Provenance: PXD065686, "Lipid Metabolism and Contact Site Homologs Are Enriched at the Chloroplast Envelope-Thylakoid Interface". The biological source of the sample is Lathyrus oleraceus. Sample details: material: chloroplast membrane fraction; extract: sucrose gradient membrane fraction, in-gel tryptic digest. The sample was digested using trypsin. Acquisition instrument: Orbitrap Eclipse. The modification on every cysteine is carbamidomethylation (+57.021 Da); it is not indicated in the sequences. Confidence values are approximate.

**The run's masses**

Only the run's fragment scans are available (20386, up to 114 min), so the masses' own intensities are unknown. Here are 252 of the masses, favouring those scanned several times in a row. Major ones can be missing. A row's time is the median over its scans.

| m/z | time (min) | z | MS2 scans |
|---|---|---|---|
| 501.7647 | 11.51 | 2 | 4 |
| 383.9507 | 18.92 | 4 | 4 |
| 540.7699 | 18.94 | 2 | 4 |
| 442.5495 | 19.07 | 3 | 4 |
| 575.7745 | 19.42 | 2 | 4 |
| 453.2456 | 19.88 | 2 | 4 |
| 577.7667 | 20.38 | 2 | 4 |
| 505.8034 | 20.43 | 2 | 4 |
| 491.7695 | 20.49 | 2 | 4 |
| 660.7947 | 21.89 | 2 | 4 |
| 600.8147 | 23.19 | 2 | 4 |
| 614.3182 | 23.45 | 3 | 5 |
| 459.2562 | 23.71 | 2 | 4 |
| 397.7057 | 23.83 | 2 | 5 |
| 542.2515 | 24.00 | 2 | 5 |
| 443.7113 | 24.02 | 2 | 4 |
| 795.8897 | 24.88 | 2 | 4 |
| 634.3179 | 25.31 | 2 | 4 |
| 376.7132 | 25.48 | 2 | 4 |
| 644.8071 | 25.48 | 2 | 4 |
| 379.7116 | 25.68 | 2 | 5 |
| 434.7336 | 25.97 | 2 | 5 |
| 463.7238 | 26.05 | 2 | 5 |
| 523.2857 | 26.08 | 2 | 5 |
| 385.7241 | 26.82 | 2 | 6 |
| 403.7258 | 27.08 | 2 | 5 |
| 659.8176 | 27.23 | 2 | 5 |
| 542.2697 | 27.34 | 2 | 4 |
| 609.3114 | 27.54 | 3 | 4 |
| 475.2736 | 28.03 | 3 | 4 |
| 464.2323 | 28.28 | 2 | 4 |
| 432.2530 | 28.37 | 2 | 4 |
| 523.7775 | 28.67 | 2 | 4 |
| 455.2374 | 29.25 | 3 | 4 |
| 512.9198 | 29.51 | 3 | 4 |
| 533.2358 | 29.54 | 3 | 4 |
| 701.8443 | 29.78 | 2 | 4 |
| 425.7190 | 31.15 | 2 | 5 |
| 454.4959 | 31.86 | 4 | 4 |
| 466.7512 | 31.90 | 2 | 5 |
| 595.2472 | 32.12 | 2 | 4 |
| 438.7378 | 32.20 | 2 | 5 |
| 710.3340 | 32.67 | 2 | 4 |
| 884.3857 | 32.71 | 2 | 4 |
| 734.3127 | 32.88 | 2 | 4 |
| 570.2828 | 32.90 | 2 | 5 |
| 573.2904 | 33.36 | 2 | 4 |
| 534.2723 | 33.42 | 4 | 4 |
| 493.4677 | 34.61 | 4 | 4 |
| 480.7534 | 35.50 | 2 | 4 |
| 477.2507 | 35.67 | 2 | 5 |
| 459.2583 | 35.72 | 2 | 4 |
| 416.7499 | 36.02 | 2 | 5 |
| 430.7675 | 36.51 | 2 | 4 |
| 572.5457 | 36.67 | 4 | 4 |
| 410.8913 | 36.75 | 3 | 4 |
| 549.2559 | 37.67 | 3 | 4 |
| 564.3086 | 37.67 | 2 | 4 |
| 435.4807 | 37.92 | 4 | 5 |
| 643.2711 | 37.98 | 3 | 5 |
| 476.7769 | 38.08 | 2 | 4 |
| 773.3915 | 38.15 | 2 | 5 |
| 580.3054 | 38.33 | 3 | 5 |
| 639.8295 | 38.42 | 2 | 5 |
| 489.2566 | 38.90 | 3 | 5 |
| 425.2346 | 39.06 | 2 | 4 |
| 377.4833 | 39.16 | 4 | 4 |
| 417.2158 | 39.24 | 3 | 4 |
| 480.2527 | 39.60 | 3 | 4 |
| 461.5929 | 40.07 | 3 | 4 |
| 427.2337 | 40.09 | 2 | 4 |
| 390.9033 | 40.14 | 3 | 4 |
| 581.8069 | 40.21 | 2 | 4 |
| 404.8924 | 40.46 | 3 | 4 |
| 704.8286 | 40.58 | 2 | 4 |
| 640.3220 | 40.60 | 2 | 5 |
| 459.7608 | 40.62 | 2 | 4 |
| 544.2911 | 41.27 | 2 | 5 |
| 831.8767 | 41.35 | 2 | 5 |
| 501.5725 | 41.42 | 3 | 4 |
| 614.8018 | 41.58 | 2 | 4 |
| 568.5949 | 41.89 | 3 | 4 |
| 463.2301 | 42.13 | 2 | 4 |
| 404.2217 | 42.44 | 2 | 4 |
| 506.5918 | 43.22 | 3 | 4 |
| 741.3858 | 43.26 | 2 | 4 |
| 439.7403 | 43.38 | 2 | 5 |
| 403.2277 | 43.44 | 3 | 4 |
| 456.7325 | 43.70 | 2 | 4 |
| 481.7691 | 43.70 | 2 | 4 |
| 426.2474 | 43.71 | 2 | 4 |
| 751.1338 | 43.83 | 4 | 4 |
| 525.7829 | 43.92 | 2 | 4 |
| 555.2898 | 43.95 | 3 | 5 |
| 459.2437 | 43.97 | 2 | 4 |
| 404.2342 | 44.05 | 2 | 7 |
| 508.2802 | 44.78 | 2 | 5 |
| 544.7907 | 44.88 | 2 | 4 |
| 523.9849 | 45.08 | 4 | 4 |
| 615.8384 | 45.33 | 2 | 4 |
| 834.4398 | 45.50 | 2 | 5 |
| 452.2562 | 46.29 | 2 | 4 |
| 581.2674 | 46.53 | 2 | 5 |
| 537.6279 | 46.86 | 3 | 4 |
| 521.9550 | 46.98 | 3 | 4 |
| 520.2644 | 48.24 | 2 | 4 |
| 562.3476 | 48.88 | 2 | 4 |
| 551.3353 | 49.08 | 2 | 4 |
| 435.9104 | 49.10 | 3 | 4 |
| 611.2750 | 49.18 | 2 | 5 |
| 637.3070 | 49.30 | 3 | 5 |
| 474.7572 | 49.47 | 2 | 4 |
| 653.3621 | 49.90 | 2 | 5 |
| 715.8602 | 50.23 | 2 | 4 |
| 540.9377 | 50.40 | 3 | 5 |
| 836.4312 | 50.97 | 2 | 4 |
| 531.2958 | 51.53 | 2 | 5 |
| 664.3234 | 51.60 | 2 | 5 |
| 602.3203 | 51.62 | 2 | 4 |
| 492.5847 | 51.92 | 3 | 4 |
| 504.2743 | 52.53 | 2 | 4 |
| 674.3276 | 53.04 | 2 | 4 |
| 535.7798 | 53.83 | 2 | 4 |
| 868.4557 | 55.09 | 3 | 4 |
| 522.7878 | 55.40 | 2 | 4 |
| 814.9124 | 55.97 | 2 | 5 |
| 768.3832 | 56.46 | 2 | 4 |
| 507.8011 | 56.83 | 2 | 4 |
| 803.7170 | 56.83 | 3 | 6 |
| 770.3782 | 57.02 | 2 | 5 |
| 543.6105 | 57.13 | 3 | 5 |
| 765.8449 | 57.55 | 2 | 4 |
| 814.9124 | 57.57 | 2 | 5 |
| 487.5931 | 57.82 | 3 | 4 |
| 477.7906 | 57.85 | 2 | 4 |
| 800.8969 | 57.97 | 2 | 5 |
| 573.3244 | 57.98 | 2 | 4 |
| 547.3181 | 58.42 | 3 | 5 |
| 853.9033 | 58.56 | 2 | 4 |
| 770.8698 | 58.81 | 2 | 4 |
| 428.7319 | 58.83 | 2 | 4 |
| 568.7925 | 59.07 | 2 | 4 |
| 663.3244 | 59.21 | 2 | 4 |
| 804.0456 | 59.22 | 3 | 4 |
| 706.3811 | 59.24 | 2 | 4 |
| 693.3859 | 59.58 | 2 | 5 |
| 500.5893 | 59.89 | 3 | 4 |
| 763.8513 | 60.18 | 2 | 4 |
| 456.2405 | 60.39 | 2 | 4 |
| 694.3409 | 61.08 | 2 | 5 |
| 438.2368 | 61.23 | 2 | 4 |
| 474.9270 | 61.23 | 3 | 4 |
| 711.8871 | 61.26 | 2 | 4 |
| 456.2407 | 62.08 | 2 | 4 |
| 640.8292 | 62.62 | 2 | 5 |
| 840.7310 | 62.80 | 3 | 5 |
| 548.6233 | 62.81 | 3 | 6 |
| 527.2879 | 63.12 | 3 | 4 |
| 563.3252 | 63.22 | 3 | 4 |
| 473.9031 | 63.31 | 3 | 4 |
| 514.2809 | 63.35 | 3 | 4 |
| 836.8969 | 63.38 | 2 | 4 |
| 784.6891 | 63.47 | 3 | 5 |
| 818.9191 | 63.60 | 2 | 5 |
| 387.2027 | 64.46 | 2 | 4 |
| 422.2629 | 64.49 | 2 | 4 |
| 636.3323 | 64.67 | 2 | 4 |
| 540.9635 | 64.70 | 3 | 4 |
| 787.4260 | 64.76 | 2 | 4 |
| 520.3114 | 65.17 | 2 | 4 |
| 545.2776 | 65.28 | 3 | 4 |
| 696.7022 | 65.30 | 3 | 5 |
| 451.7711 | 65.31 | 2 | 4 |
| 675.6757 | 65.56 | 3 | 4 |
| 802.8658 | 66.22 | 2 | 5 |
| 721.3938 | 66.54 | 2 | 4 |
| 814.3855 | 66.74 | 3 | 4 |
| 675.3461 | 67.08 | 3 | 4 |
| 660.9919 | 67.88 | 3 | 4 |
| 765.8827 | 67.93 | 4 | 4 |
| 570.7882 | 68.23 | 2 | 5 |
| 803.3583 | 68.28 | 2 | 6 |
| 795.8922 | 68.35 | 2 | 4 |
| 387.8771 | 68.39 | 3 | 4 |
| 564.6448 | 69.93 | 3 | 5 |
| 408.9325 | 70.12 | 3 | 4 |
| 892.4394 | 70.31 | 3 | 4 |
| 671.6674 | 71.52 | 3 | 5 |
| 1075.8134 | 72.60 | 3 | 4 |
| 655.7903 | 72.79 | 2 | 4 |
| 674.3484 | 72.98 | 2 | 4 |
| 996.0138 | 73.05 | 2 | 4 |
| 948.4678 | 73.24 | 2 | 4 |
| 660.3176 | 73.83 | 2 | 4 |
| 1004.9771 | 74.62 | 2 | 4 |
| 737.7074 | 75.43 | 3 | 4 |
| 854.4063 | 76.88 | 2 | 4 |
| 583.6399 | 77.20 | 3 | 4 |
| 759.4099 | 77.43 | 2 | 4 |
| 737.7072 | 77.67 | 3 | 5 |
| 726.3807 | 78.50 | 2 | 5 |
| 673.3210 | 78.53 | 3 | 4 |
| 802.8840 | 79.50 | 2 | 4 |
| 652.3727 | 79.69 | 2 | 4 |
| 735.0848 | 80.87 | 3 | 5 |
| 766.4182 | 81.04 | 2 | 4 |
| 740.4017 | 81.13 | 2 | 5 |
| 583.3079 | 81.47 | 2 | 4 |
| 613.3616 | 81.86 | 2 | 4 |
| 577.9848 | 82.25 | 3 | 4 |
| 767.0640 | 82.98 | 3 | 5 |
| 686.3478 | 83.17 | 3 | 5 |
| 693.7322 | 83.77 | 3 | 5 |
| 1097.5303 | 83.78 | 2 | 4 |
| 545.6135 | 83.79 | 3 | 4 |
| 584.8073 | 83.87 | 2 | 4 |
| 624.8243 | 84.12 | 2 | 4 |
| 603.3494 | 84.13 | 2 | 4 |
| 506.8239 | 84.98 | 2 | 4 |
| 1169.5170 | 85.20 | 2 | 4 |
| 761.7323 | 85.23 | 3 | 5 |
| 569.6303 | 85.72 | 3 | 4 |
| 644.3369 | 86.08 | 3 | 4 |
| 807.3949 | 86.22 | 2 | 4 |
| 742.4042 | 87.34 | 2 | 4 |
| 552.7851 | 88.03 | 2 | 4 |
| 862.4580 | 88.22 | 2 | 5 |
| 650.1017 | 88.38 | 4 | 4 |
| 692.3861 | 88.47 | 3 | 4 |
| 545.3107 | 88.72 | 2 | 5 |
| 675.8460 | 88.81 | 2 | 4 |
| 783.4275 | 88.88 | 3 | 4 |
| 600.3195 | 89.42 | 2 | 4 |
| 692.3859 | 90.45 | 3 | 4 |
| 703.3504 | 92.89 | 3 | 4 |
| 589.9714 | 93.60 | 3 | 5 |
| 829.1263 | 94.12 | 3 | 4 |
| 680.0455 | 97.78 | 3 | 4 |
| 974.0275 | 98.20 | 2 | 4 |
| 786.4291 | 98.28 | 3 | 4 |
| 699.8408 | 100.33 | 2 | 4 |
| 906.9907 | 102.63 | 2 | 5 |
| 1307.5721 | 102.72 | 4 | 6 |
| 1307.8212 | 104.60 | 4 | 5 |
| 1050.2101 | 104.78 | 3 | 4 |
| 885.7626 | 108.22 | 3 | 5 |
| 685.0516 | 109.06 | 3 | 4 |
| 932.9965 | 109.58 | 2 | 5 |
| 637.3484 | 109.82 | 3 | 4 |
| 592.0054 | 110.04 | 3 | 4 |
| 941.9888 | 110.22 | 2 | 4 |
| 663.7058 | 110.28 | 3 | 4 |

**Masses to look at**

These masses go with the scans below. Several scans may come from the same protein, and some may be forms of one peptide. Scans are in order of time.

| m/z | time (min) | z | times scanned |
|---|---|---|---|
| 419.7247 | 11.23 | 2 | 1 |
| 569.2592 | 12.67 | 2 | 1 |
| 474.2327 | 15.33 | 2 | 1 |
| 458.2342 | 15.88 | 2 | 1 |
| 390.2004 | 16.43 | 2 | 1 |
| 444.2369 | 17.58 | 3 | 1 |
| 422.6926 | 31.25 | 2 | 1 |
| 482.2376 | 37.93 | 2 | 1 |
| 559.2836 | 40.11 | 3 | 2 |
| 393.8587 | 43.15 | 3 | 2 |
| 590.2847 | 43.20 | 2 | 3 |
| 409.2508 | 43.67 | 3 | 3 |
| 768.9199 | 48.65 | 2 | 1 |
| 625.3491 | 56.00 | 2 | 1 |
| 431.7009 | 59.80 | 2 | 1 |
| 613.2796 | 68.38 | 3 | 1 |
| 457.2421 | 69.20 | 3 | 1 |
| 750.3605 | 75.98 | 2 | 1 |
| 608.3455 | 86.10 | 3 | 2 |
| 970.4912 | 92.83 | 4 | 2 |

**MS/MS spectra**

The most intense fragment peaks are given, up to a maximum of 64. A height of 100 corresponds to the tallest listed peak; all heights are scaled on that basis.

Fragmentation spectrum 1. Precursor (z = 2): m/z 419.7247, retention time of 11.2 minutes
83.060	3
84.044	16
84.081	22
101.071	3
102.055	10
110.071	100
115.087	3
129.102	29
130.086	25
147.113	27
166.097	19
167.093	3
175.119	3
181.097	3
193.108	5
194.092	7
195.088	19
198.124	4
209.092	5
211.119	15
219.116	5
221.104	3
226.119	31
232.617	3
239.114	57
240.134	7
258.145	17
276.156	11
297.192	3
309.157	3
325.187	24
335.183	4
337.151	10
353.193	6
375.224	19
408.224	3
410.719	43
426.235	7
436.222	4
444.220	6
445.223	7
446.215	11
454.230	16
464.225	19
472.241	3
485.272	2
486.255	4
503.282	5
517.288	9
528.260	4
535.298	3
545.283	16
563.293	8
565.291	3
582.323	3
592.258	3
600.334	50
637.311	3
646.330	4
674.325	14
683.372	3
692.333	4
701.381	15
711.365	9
Peptide: HTPQVEK
Match probability: 99%
From: GYF domain-containing protein (KIW84_076767, A0A9D4VXE0)
Labelled peaks: y1 +K at 147.113 | y2 +E at 276.156 | y3 +V at 375.224 | y4 +Q at 503.282 | y5 +P at 600.334 | y6 +T at 701.381 | b2 +HT at 239.114 | b4 +PQ at 464.225 | b4++ at 232.617 | b5 +V at 563.293 | b6 +E at 692.333 | y1-H2O at 129.102 | y1-NH3 at 130.086 | y2-H2O at 258.145 | y4-H2O at 485.272 | y4-NH3 at 486.255 | y5-H2O at 582.323 | y6-H2O at 683.372 | b2-H2O at 221.104 | b4-H2O at 446.215 | b5-H2O at 545.283 | b6-H2O at 674.325 | a2 at 211.119 | a5 at 535.298 | parent-H2O++ at 410.719 | int PQ-CO at 198.124 | int PQ at 226.119 | int PQV at 325.187 | int TPQV at 426.235 | int PQVE at 454.230 | imm(E-H2O) at 84.044 | imm(K-NH3) at 84.081 | imm(Q) at 101.071 | imm(E) at 102.055 | imm(H) at 110.071

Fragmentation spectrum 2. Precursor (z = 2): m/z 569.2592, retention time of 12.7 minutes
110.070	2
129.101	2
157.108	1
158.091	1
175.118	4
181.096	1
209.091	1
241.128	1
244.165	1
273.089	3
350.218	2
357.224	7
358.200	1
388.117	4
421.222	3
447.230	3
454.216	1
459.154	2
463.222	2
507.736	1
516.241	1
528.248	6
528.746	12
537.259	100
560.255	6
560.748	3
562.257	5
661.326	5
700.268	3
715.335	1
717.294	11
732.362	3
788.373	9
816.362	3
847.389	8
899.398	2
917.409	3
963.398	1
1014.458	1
Peptide: RW[+15.9949]NEDVM[+15.9949]R
Match probability: 35%
Competing matches: none of these (65%)
From: GYF domain-containing protein (KIW84_076767, A0A9D4VXE0), if the peptide is right
Labelled peaks: y1 +R at 175.118 | y3 +VM[+15.9949] at 421.222 | b5 at 717.294 | b6 +V at 816.362 | b7 +M[+15.9949] at 963.398 | y1-H2O at 157.108 | y1-NH3 at 158.091 | y3-CH4SO at 357.224 | y6-CH4SO at 715.335 | y7-CH4SO at 917.409 | b5-NH3 at 700.268 | b7-CH4SO at 899.398 | a6 at 788.373 | parent-CH4SO++ at 537.259 | parent-H2O++ at 560.255 | parent-NH3++ at 560.748

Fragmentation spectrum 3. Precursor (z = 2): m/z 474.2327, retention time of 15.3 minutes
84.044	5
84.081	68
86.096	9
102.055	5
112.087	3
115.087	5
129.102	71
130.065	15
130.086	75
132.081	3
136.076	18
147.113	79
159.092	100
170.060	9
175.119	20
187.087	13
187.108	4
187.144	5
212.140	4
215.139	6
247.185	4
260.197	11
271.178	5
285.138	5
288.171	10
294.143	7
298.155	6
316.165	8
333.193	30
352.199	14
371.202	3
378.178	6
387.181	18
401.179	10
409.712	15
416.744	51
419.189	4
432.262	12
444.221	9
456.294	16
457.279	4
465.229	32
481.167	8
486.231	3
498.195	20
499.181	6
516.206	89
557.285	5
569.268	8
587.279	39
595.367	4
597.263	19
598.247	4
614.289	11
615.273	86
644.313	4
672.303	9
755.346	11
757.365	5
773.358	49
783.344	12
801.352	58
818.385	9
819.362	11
Peptide: EDRDVWK
Match probability: 99%
From: GYF domain-containing protein (KIW84_076767, A0A9D4VXE0)
Labelled peaks: y1 +K at 147.113 | y2 +W at 333.193 | y3 +V at 432.262 | y5++ +RD at 352.199 | y6++ +D at 409.712 | b3 +EDR at 401.179 | b4 +D at 516.206 | b5 +V at 615.273 | b6 +W at 801.352 | y1-H2O at 129.102 | y1-NH3 at 130.086 | y2-NH3 at 316.165 | b4-H2O at 498.195 | b4-NH3 at 499.181 | b5-H2O at 597.263 | b5-NH3 at 598.247 | b6-H2O at 783.344 | a1 at 102.055 | a5 at 587.279 | a6 at 773.358 | parent-H2O++ at 465.229 | int RDV at 371.202 | int DRDV at 486.231 | int RDVW at 557.285 | imm(E-H2O) at 84.044 | imm(K-NH3) at 84.081 | imm(R-NH3) at 112.087 | imm(W) at 159.092

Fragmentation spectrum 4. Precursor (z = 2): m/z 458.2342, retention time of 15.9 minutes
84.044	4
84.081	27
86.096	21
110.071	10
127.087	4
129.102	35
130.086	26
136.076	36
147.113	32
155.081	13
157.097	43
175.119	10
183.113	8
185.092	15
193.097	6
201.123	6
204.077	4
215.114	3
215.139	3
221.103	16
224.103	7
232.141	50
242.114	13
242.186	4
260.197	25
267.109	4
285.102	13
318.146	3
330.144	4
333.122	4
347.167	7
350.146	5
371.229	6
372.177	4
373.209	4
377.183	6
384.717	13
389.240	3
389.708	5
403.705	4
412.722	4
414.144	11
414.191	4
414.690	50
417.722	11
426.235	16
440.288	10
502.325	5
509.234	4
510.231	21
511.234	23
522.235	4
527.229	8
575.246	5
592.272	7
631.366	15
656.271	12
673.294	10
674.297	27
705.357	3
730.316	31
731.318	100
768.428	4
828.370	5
Peptide: M[+15.9949]HEIELK
Match probability: 99%
From: GYF domain-containing protein (KIW84_076767, A0A9D4VXE0)
Labelled peaks: y1 +K at 147.113 | y2 +L at 260.197 | y3 +E at 389.240 | y4 +I at 502.325 | y5 +E at 631.366 | y6 +H at 768.428 | y6++ at 384.717 | b2 +M[+15.9949]H at 285.102 | b3 +E at 414.144 | b4 +I at 527.229 | b5 +E at 656.271 | y1-H2O at 129.102 | y1-NH3 at 130.086 | y2-H2O at 242.186 | y3-H2O at 371.229 | b2-CH4SO at 221.103 | b3-CH4SO at 350.146 | b5-CH4SO at 592.272 | b6-CH4SO at 705.357 | parent-CH4SO++ at 426.235 | int EIE at 372.177 | int HEIE at 509.234 | imm(E-H2O) at 84.044 | imm(K-NH3) at 84.081 | imm(L/I) at 86.096 | imm(H) at 110.071
Apparently also in the isolation window: SPGYYDGR/2 at m/z 457.70, with y1 at 175.119 | b2 at 185.092 | y2 at 232.141 | b3 at 242.114 | y3 at 347.167 | y4 at 510.231 | y5 at 673.294 | y6 at 730.316

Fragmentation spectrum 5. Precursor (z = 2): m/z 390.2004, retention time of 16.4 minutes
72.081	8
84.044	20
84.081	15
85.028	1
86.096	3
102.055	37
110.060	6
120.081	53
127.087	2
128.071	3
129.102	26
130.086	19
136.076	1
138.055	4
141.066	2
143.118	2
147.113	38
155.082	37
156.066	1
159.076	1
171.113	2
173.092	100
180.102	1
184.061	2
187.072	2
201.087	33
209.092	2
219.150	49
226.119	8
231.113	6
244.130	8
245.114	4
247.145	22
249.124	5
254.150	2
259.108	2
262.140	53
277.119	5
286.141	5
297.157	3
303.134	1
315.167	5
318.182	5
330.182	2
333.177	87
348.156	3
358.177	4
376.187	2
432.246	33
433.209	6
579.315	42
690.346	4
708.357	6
Peptide: AEFVADK
Match probability: 99%
From: GYF domain-containing protein (KIW84_076767, A0A9D4VXE0)
Labelled peaks: y1 +K at 147.113 | y2 +D at 262.140 | y3 +A at 333.177 | y4 +V at 432.246 | y5 +F at 579.315 | y6 +E at 708.357 | b2 +AE at 201.087 | b3 +F at 348.156 | y1-H2O at 129.102 | y1-NH3 at 130.086 | y2-H2O at 244.130 | y2-NH3 at 245.114 | y3-H2O at 315.167 | y6-H2O at 690.346 | a2 at 173.092 | int VA-CO at 143.118 | int AD-CO at 159.076 | int VA at 171.113 | int AD at 187.072 | int FV-CO at 219.150 | int FV at 247.145 | int EF-CO at 249.124 | int EF-H2O at 259.108 | int EF at 277.119 | int VAD at 286.141 | int FVA at 318.182 | int EFV-H2O at 358.177 | int EFV at 376.187 | int FVAD at 433.209 | imm(V) at 72.081 | imm(E-H2O) at 84.044 | imm(K-NH3) at 84.081 | imm(E) at 102.055 | imm(F) at 120.081

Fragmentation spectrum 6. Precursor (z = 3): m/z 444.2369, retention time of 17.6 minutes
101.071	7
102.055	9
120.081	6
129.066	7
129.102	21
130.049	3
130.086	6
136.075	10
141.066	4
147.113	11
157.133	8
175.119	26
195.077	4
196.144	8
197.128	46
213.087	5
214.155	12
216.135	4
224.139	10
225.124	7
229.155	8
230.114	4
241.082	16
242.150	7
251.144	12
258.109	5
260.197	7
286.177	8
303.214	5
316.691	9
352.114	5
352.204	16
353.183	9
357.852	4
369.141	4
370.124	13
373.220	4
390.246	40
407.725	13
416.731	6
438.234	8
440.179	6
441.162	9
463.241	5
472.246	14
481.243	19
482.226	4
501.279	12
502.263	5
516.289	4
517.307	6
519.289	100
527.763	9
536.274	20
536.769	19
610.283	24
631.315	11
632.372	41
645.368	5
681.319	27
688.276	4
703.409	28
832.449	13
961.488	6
Peptide: QLQEEAIESKR
Match probability: 99%
From: GYF domain-containing protein (KIW84_076767, A0A9D4VXE0)
Labelled peaks: y1 +R at 175.119 | y2 +K at 303.214 | y3 +S at 390.246 | y4 +E at 519.289 | y5 +I at 632.372 | y5++ at 316.691 | y6 +A at 703.409 | y7 +E at 832.449 | y7++ at 416.731 | y8 +E at 961.488 | b2 +QL at 242.150 | y3-NH3 at 373.220 | y4-H2O at 501.279 | y4-NH3 at 502.263 | y4-H2O++ at 251.144 | y7-H2O++ at 407.725 | y8-H2O++ at 472.246 | y9-H2O++ at 536.274 | y9-NH3++ at 536.769 | b2-H2O at 224.139 | b2-NH3 at 225.124 | b3-NH3 at 353.183 | b4-NH3 at 482.226 | b5-H2O at 610.283 | b6-H2O at 681.319 | a1 at 101.071 | a2 at 214.155 | parent-H2O+++ at 438.234 | int SK at 216.135 | int QE-CO at 230.114 | int QE at 258.109 | imm(E) at 102.055

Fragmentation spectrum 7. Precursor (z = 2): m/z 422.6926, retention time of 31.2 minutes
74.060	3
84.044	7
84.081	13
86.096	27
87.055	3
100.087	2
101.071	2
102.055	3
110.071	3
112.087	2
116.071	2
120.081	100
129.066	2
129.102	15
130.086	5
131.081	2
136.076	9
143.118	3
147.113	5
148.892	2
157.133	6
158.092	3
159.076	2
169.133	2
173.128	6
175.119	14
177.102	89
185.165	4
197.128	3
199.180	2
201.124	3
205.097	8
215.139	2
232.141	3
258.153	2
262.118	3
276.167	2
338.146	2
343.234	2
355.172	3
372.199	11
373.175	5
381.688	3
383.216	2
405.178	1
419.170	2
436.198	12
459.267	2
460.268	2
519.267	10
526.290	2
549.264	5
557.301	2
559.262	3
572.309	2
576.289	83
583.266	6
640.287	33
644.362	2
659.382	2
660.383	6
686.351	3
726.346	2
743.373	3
Peptide: GFGFNM[+15.9949]R
Match probability: 98%
From: Uncharacterized protein (KIW84_010786, A0A9D4YN09)
Labelled peaks: y1 +R at 175.119 | y3 +NM[+15.9949] at 436.198 | y4 +F at 583.266 | y5 +G at 640.287 | b2 +GF at 205.097 | b3 +G at 262.118 | y1-NH3 at 158.092 | y3-CH4SO at 372.199 | y3-NH3 at 419.170 | y4-CH4SO at 519.267 | y5-CH4SO at 576.289 | a2 at 177.102 | imm(N) at 87.055 | imm(R-NH3) at 112.087 | imm(F) at 120.081

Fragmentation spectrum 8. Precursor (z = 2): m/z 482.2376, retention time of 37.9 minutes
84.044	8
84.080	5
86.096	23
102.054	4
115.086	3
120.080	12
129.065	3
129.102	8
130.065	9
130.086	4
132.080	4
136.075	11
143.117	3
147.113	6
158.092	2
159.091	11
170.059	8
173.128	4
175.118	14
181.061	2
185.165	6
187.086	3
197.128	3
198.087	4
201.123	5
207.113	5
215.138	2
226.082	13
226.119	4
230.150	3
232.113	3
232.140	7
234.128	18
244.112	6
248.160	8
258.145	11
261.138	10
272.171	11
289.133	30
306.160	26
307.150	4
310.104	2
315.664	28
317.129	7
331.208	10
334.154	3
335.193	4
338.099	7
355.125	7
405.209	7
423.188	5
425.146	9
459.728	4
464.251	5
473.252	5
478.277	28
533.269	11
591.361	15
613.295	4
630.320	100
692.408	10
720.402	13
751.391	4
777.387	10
Peptide: WFPQTER
Match probability: 99%
From: Anion transporter 4 (KIW84_021909, A0A9D4YAD3)
Labelled peaks: y1 +R at 175.118 | y3 +TE at 405.209 | y4 +Q at 533.269 | y5 +P at 630.320 | y5++ at 315.664 | y6 +F at 777.387 | b2 +WF at 334.154 | y1-NH3 at 158.092 | y5-NH3 at 613.295 | y5-NH3++ at 307.150 | a2 at 306.160 | imm(E-H2O) at 84.044 | imm(E) at 102.054 | imm(F) at 120.080 | imm(W) at 159.091

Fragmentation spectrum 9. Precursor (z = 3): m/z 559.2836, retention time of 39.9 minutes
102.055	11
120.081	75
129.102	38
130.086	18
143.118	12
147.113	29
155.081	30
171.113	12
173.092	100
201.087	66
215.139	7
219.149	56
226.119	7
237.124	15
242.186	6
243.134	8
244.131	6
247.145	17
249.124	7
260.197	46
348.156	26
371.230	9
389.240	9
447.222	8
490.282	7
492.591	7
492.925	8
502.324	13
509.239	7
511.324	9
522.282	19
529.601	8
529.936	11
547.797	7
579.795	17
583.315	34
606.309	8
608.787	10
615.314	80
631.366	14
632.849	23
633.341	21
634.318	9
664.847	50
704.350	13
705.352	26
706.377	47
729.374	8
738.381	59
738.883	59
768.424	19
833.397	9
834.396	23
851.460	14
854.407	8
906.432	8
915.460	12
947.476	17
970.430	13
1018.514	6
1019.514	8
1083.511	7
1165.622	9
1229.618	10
Compared with scan 4, this peptide measures about 760.38 Da heavier. Shared peaks include scan 4's y1, y2, y3, y4, y5 and y6.
Peptide: AEFVADKM[+15.9949]HEIELK
Match probability: 99%
From: GYF domain-containing protein (KIW84_076767, A0A9D4VXE0)
Labelled peaks: y1 +K at 147.113 | y2 +L at 260.197 | y3 +E at 389.240 | y4 +I at 502.324 | y5 +E at 631.366 | y6 +H at 768.424 | y7 +M[+15.9949] at 915.460 | y8++ +K at 522.282 | y9++ +D at 579.795 | y10 +A at 1229.618 | y10++ at 615.314 | y11++ +V at 664.847 | y12++ +F at 738.381 | y12+++ at 492.591 | b2 +AE at 201.087 | b3 +F at 348.156 | b4 +V at 447.222 | y1-H2O at 129.102 | y1-NH3 at 130.086 | y2-H2O at 242.186 | y3-H2O at 371.230 | y7-CH4SO at 851.460 | y8-CH4SO++ at 490.282 | y9-CH4SO++ at 547.797 | y10-CH4SO at 1165.622 | y10-CH4SO++ at 583.315 | y10-H2O++ at 606.309 | y11-CH4SO++ at 632.849 | y12-H2O++ at 729.374 | a2 at 173.092 | int VA-CO at 143.118 | int VA at 171.113 | int EI-CO at 215.139 | int FV-CO at 219.149 | int EI at 243.134 | int DK at 244.131 | int FV at 247.145 | int HEIE at 509.239 | imm(E) at 102.055 | imm(F) at 120.081 | y12+++ iso1 at 492.925 | y12++ iso1 at 738.883

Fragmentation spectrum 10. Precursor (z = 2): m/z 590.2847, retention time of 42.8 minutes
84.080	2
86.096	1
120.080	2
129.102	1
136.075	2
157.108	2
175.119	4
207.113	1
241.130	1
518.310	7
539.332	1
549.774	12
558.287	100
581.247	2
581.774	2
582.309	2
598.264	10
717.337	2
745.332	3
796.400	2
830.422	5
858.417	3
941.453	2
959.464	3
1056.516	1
Peptide: RYYDFIM[+15.9949]R
Match probability: 99%
From: GYF domain-containing protein (KIW84_076767, A0A9D4VXE0)
Labelled peaks: y1 +R at 175.119 | y4 +FIM[+15.9949] at 582.309 | b4 at 598.264 | b5 +F at 745.332 | b6 +I at 858.417 | y1-H2O at 157.108 | y4-CH4SO at 518.310 | y6-CH4SO at 796.400 | y7-CH4SO at 959.464 | b7-CH4SO at 941.453 | a5 at 717.337 | a6 at 830.422 | parent-CH4SO++ at 558.287 | parent-NH3++ at 581.774 | imm(L/I) at 86.096 | imm(F) at 120.080 | imm(Y) at 136.075

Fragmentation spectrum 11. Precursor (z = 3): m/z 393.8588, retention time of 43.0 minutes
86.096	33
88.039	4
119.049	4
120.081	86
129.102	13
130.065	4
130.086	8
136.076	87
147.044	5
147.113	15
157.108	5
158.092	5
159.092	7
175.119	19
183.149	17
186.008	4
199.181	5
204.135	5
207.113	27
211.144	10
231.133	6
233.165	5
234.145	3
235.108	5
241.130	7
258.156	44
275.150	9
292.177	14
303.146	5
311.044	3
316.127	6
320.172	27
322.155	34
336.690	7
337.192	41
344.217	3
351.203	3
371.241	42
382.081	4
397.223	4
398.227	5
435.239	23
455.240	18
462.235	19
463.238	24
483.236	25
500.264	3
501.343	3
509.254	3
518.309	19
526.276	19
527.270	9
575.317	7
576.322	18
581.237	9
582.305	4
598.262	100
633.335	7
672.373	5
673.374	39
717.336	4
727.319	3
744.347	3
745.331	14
The same neutral mass as scan 10, at another charge and at about the same time. The peaks in common include that scan's b4, b5, y1 and y4.
Peptide: RYYDFIM[+15.9949]R
Match probability: 99%
From: GYF domain-containing protein (KIW84_076767, A0A9D4VXE0)
Labelled peaks: y1 +R at 175.119 | y2 +M[+15.9949] at 322.155 | y3 +I at 435.239 | y4 +F at 582.305 | b2 +RY at 320.172 | b3 +Y at 483.236 | b4 +D at 598.262 | b5 +F at 745.331 | y1-H2O at 157.108 | y1-NH3 at 158.092 | y2-CH4SO at 258.156 | y3-CH4SO at 371.241 | y4-CH4SO at 518.309 | y5-CH4SO at 633.335 | b2-NH3 at 303.146 | b4-NH3 at 581.237 | b5-H2O at 727.319 | a2 at 292.177 | a3 at 455.240 | a5 at 717.336 | imm(L/I) at 86.096 | imm(D) at 88.039 | imm(F) at 120.081 | imm(Y) at 136.076

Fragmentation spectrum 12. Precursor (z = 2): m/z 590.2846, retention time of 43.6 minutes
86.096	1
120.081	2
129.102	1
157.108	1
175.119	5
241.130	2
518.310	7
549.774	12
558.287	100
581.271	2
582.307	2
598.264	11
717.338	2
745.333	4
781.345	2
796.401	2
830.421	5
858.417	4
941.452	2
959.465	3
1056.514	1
Same neutral mass as scan 11, at another charge. The peaks in common include scan 11's b4, b5, y1 and y4.
Peptide: RYYDFIM[+15.9949]R
Match probability: 99%
From: GYF domain-containing protein (KIW84_076767, A0A9D4VXE0)
Labelled peaks: y1 +R at 175.119 | y4 +FIM[+15.9949] at 582.307 | b4 at 598.264 | b5 +F at 745.333 | b6 +I at 858.417 | y1-H2O at 157.108 | y4-CH4SO at 518.310 | y6-CH4SO at 796.401 | y7-CH4SO at 959.465 | b7-CH4SO at 941.452 | a5 at 717.338 | a6 at 830.421 | parent-CH4SO++ at 558.287 | imm(L/I) at 86.096 | imm(F) at 120.081

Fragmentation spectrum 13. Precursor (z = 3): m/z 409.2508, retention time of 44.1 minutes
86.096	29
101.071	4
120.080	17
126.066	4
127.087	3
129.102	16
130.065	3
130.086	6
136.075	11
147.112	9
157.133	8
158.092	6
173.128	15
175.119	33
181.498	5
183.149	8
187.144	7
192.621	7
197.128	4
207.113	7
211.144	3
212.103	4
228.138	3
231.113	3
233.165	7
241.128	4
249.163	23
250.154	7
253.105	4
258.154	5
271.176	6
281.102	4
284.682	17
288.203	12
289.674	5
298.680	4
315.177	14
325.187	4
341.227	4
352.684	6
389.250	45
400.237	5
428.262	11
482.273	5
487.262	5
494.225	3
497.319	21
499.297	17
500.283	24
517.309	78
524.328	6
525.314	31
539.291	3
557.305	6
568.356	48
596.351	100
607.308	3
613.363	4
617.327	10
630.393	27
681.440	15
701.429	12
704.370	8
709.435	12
Peptide: TRGPLALQTLR
Match probability: 99%
From: GYF domain-containing protein (KIW84_076767, A0A9D4VXE0)
Labelled peaks: y1 +R at 175.119 | y2 +L at 288.203 | y3 +T at 389.250 | y4 +Q at 517.309 | y5 +L at 630.393 | y6 +A at 701.429 | b2 +TR at 258.154 | b3 +G at 315.177 | b3++ at 158.092 | b5 +PL at 525.314 | b6 +A at 596.351 | b6++ at 298.680 | b7 +L at 709.435 | y2-NH3 at 271.176 | y4-H2O at 499.297 | y4-NH3 at 500.283 | y4-H2O++ at 250.154 | y5-NH3 at 613.363 | b2-NH3 at 241.128 | b6-H2O++ at 289.674 | a5 at 497.319 | a6 at 568.356 | a7 at 681.440 | int PL-CO at 183.149 | int PL at 211.144 | imm(L/I) at 86.096 | imm(Q) at 101.071

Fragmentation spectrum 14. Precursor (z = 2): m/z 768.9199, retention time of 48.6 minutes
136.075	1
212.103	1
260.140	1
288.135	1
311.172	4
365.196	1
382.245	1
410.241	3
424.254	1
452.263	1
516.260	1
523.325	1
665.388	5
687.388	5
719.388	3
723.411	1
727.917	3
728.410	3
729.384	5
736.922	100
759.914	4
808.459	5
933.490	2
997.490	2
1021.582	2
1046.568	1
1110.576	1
Peptide: VPNVIGLDGRPM[+15.9949]PR
Match probability: 90%
From: GYF domain-containing protein (KIW84_076767, A0A9D4VXE0)
Labelled peaks: y4 at 516.260 | y6 +GR at 729.384 | y13++ at 719.388 | b3 +VPN at 311.172 | b4 +V at 410.241 | b5 +I at 523.325 | b8 +GLD at 808.459 | b10 +GR at 1021.582 | y4-CH4SO at 452.263 | y6-CH4SO at 665.388 | y9-NH3 at 997.490 | y10-NH3 at 1110.576 | y13-CH4SO++ at 687.388 | a4 at 382.245 | parent-CH4SO++ at 736.922 | parent-H2O++ at 759.914

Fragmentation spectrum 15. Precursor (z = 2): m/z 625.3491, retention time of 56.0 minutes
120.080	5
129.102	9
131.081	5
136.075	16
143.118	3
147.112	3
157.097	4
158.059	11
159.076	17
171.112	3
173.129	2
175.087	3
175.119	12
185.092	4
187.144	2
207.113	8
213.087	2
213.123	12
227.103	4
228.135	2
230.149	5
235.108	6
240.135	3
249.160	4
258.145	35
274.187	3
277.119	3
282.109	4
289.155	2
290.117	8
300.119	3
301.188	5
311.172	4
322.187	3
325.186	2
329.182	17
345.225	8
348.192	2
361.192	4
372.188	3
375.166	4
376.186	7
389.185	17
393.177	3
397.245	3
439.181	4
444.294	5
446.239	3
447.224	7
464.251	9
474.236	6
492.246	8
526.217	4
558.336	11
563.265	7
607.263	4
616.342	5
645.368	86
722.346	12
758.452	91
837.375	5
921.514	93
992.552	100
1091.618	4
Peptide: TGVAYISNVAVR
Match probability: 99%
From: N-acetyltransferase domain-containing protein (KIW84_064957, A0A9D4WBM7)
Labelled peaks: y1 +R at 175.119 | y2 +V at 274.187 | y3 +A at 345.225 | y4 +V at 444.294 | y5 +N at 558.336 | y6 +S at 645.368 | y7 +I at 758.452 | y8 +Y at 921.514 | y9 +A at 992.552 | y10 +V at 1091.618 | b2 +TG at 159.076 | b3 +V at 258.145 | b4 +A at 329.182 | b5 +Y at 492.246 | b3-H2O at 240.135 | b4-H2O at 311.172 | b5-H2O at 474.236 | a2 at 131.081 | a3 at 230.149 | a4 at 301.188 | a5 at 464.251 | parent-H2O++ at 616.342 | int GV-CO at 129.102 | int VA-CO at 143.118 | int GV at 157.097 | int VA at 171.112 | int AY-CO at 207.113 | int GVA at 228.135 | int AY at 235.108 | int AYI at 348.192 | int SNVA at 372.188 | imm(Y) at 136.075

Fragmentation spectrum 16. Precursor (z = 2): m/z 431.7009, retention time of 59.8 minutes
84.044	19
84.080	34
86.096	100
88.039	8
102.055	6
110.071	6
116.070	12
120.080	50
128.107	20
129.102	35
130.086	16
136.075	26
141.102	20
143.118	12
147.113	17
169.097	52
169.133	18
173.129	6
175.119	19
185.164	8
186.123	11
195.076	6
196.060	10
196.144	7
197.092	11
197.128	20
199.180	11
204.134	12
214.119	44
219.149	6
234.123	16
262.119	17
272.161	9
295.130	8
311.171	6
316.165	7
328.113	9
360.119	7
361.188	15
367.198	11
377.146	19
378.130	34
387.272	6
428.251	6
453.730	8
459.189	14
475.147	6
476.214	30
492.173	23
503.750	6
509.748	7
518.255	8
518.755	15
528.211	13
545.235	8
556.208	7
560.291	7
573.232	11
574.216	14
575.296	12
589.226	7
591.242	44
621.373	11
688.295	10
Peptide: VNFDDPVG
Match probability: 95%
From: Anion transporter 4 (KIW84_021909, A0A9D4YAD3)
Labelled peaks: y3 +PVG at 272.161 | b2 +VN at 214.119 | b3 +F at 361.188 | b4 +D at 476.214 | b5 +D at 591.242 | b6 +P at 688.295 | b2-NH3 at 197.092 | b4-NH3 at 459.189 | b5-H2O at 573.232 | b5-NH3 at 574.216 | a2 at 186.123 | int DDP at 328.113 | int NFD at 377.146 | int FDD at 378.130 | int NFDD at 492.173 | imm(D) at 88.039 | imm(F) at 120.080

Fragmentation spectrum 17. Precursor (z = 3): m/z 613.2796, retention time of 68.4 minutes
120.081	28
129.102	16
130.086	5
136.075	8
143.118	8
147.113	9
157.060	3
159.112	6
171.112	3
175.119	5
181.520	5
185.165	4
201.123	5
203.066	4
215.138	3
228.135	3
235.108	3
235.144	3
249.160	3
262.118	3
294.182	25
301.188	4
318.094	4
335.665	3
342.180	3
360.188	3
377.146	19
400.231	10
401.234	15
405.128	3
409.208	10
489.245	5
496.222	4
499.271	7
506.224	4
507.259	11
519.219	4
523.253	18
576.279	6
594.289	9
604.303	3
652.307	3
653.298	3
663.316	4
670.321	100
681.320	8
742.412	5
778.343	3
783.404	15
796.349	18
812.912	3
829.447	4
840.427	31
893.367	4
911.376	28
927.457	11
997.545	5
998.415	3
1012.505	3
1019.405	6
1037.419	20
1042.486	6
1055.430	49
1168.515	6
Peptide: KGSSFSSDDSGIFNDFK
Match probability: 99%
From: Uncharacterized protein (KIW84_010786, A0A9D4YN09)
Labelled peaks: y1 +K at 147.113 | y2 +F at 294.182 | y3 +D at 409.208 | y4 +N at 523.253 | y5 +F at 670.321 | y5++ at 335.665 | y6 +I at 783.404 | y7 +G at 840.427 | y8 +S at 927.457 | y9 +D at 1042.486 | b4 at 360.188 | b5 +F at 507.259 | b6 +S at 594.289 | b7 +S at 681.320 | b8 +D at 796.349 | b9 +D at 911.376 | b10 +S at 998.415 | b11 +G at 1055.430 | b12 +I at 1168.515 | y1-H2O at 129.102 | y1-NH3 at 130.086 | y4-NH3 at 506.224 | y5-H2O at 652.307 | y5-NH3 at 653.298 | b4-H2O at 342.180 | b5-H2O at 489.245 | b6-H2O at 576.279 | b7-H2O at 663.316 | b8-H2O at 778.343 | b9-H2O at 893.367 | b11-H2O at 1037.419 | b11-H2O++ at 519.219 | int GI-CO at 143.118 | int GI at 171.112 | int SD at 203.066 | int SF at 235.108 | int FN at 262.118 | int SDD at 318.094 | int FND at 377.146 | int SSDD at 405.128 | imm(F) at 120.081

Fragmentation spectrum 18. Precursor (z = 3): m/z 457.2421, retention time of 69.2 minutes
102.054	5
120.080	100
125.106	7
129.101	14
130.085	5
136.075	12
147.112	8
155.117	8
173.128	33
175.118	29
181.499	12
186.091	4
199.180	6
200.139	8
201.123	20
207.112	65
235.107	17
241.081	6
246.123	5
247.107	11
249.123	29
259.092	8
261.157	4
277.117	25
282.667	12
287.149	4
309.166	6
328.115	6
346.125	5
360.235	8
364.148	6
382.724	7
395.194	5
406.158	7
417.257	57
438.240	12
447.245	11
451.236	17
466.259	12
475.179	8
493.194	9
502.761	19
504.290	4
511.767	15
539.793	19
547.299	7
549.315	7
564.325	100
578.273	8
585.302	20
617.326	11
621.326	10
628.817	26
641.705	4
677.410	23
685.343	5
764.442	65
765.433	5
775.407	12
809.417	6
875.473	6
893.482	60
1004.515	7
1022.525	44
Peptide: LSFEESIFGGKR
Match probability: 99%
From: Uncharacterized protein (KIW84_010786, A0A9D4YN09)
Labelled peaks: y1 +R at 175.118 | y3 +GK at 360.235 | y4 +G at 417.257 | y5 +F at 564.325 | y5++ at 282.667 | y6 +I at 677.410 | y7 +S at 764.442 | y7++ at 382.724 | y8 +E at 893.482 | y8++ at 447.245 | y9 +E at 1022.525 | y9++ at 511.767 | y10++ +F at 585.302 | y11++ +S at 628.817 | b2 +LS at 201.123 | y5-NH3 at 547.299 | y8-H2O at 875.473 | y8-H2O++ at 438.240 | y9-H2O at 1004.515 | y9-H2O++ at 502.761 | a2 at 173.128 | parent-H2O+++ at 451.236 | int SF-CO at 207.112 | int SF at 235.107 | int EE-H2O at 241.081 | int FE-CO at 249.123 | int EE at 259.092 | int IF at 261.157 | int FE at 277.117 | int EES-H2O at 328.115 | int EES at 346.125 | int SFE at 364.148 | int FEE at 406.158 | int SFEE at 493.194 | imm(E) at 102.054 | imm(F) at 120.080

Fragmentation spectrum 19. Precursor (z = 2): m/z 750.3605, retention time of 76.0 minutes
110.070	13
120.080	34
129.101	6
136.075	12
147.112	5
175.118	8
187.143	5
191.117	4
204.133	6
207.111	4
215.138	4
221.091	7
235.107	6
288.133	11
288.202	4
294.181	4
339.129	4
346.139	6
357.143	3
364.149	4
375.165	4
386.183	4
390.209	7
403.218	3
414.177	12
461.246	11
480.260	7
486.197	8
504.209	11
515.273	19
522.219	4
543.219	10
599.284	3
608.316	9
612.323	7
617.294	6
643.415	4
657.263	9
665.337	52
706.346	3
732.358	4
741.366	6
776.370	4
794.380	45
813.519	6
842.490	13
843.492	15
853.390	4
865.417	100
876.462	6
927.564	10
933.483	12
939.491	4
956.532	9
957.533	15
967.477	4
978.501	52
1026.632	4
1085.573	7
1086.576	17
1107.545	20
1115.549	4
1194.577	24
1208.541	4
Peptide: GTFSEIAEGFATNR
Match probability: 99%
From: AB hydrolase-1 domain-containing protein (KIW84_077015, A0A9D4VZR7)
Labelled peaks: y1 +R at 175.118 | y3 +TN at 390.209 | y4 +A at 461.246 | y5 +F at 608.316 | y6 +G at 665.337 | y7 +E at 794.380 | y8 +A at 865.417 | y9 +I at 978.501 | y10 +E at 1107.545 | y11 +S at 1194.577 | b5 at 522.219 | b7 +IA at 706.346 | y7-H2O at 776.370 | b3-H2O at 288.133 | b4-H2O at 375.165 | b5-H2O at 504.209 | b6-H2O at 617.294 | int FS-CO at 207.111 | int FS at 235.107 | int FSE-H2O at 346.139 | int FSE at 364.149 | imm(F) at 120.080

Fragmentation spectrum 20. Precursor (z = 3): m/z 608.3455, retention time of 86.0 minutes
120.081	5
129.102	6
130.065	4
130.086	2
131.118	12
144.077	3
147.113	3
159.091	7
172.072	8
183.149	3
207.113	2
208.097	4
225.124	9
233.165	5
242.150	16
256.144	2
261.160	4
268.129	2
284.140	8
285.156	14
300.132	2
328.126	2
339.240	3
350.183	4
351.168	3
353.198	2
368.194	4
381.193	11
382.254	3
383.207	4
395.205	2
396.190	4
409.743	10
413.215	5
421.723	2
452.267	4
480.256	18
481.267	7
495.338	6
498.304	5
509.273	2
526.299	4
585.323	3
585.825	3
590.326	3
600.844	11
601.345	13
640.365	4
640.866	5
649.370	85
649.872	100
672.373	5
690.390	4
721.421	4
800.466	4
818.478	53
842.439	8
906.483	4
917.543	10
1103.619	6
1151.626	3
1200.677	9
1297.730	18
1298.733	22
Peptide: LQNGIPPWVPLKGFEK
Match probability: 99%
From: GYF domain-containing protein (KIW84_076767, A0A9D4VXE0)
Labelled peaks: y1 +K at 147.113 | y6 at 721.421 | y7 +P at 818.478 | y7++ at 409.743 | y8 +V at 917.543 | y9 +W at 1103.619 | y10 +P at 1200.677 | y10++ at 600.844 | y11 +P at 1297.730 | y11++ at 649.370 | b2 +LQ at 242.150 | b4 +NG at 413.215 | b5 +I at 526.299 | b8 +PPW at 906.483 | y1-H2O at 129.102 | y1-NH3 at 130.086 | y5-H2O at 590.326 | y7-H2O at 800.466 | y11-H2O++ at 640.365 | b2-NH3 at 225.124 | b4-H2O at 395.205 | b4-NH3 at 396.190 | b5-NH3 at 509.273 | a5 at 498.304 | int NG-CO at 144.077 | int NG at 172.072 | int PW-CO at 256.144 | int PW at 284.140 | int NGI at 285.156 | int QNG at 300.132 | int PLK at 339.240 | int PPW at 381.193 | int PWV at 383.207 | int PLKGFE at 672.373 | imm(F) at 120.081 | imm(W) at 159.091 | y10++ iso1 at 601.345 | y11-H2O++ iso1 at 640.866 | y11++ iso1 at 649.872 | y11 iso1 at 1298.733

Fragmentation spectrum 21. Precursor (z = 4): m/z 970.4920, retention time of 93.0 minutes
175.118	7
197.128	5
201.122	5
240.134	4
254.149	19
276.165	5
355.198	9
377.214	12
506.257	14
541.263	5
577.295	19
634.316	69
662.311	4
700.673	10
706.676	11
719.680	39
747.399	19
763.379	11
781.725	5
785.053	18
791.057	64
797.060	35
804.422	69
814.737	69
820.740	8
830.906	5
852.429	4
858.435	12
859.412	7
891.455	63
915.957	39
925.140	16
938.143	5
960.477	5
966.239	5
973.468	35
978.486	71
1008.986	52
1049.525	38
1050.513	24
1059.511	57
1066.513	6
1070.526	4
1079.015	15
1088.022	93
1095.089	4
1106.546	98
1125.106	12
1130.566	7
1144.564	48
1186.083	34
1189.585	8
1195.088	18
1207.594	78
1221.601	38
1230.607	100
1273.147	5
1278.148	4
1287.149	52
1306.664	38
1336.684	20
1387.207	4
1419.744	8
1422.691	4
Peptide: unidentified

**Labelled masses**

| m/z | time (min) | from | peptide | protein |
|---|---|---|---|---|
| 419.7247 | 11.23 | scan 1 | HTPQVEK | GYF domain-containing protein (A0A9D4VXE0) |
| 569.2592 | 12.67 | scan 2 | RW[+15.9949]NEDVM[+15.9949]R (only a guess) | GYF domain-containing protein (A0A9D4VXE0), if the peptide is right |
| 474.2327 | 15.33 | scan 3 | EDRDVWK | GYF domain-containing protein (A0A9D4VXE0) |
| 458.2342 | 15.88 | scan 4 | M[+15.9949]HEIELK | GYF domain-containing protein (A0A9D4VXE0) |
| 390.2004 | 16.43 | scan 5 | AEFVADK | GYF domain-containing protein (A0A9D4VXE0) |
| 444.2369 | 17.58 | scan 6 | QLQEEAIESKR | GYF domain-containing protein (A0A9D4VXE0) |
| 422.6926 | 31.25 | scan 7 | GFGFNM[+15.9949]R | Uncharacterized protein (A0A9D4YN09) |
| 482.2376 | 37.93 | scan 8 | WFPQTER | Anion transporter 4 (A0A9D4YAD3) |
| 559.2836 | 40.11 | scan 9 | AEFVADKM[+15.9949]HEIELK | GYF domain-containing protein (A0A9D4VXE0) |
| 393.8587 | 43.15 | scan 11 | RYYDFIM[+15.9949]R | GYF domain-containing protein (A0A9D4VXE0) |
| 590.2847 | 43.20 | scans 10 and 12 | RYYDFIM[+15.9949]R | GYF domain-containing protein (A0A9D4VXE0) |
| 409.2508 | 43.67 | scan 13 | TRGPLALQTLR | GYF domain-containing protein (A0A9D4VXE0) |
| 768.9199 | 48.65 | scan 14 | VPNVIGLDGRPM[+15.9949]PR | GYF domain-containing protein (A0A9D4VXE0) |
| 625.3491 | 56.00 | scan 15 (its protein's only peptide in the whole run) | TGVAYISNVAVR | N-acetyltransferase domain-containing protein (A0A9D4WBM7) (rests on one peptide) |
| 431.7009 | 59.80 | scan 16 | VNFDDPVG | Anion transporter 4 (A0A9D4YAD3) |
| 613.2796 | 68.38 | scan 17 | KGSSFSSDDSGIFNDFK | Uncharacterized protein (A0A9D4YN09) |
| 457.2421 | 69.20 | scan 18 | LSFEESIFGGKR | Uncharacterized protein (A0A9D4YN09) |
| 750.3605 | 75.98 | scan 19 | GTFSEIAEGFATNR | AB hydrolase-1 domain-containing protein (A0A9D4VZR7) |
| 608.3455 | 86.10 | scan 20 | LQNGIPPWVPLKGFEK | GYF domain-containing protein (A0A9D4VXE0) |
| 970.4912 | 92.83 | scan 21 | unassigned | - |

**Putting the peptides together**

- Scans 1, 3, 4, 5, 6, 9, 10, 11, 12, 13, 14 and 20: 10 peptides of GYF domain-containing protein (KIW84_076767, A0A9D4VXE0). These scans cover residues 121-127, 168-181, 190-196, 198-211, 262-269, 282-292, 345-360 and 365-375 of its 544 residues. Scan 2 may belong here too.
- Scans 7, 17 and 18: 3 peptides of Uncharacterized protein (KIW84_010786, A0A9D4YN09). These scans cover residues 178-184, 198-209 and 432-448 of its 531 residues.
- Scans 8 and 16: 2 peptides of Anion transporter 4 (KIW84_021909, A0A9D4YAD3). These scans cover residues 211-217 and 506-513 of its 513 residues.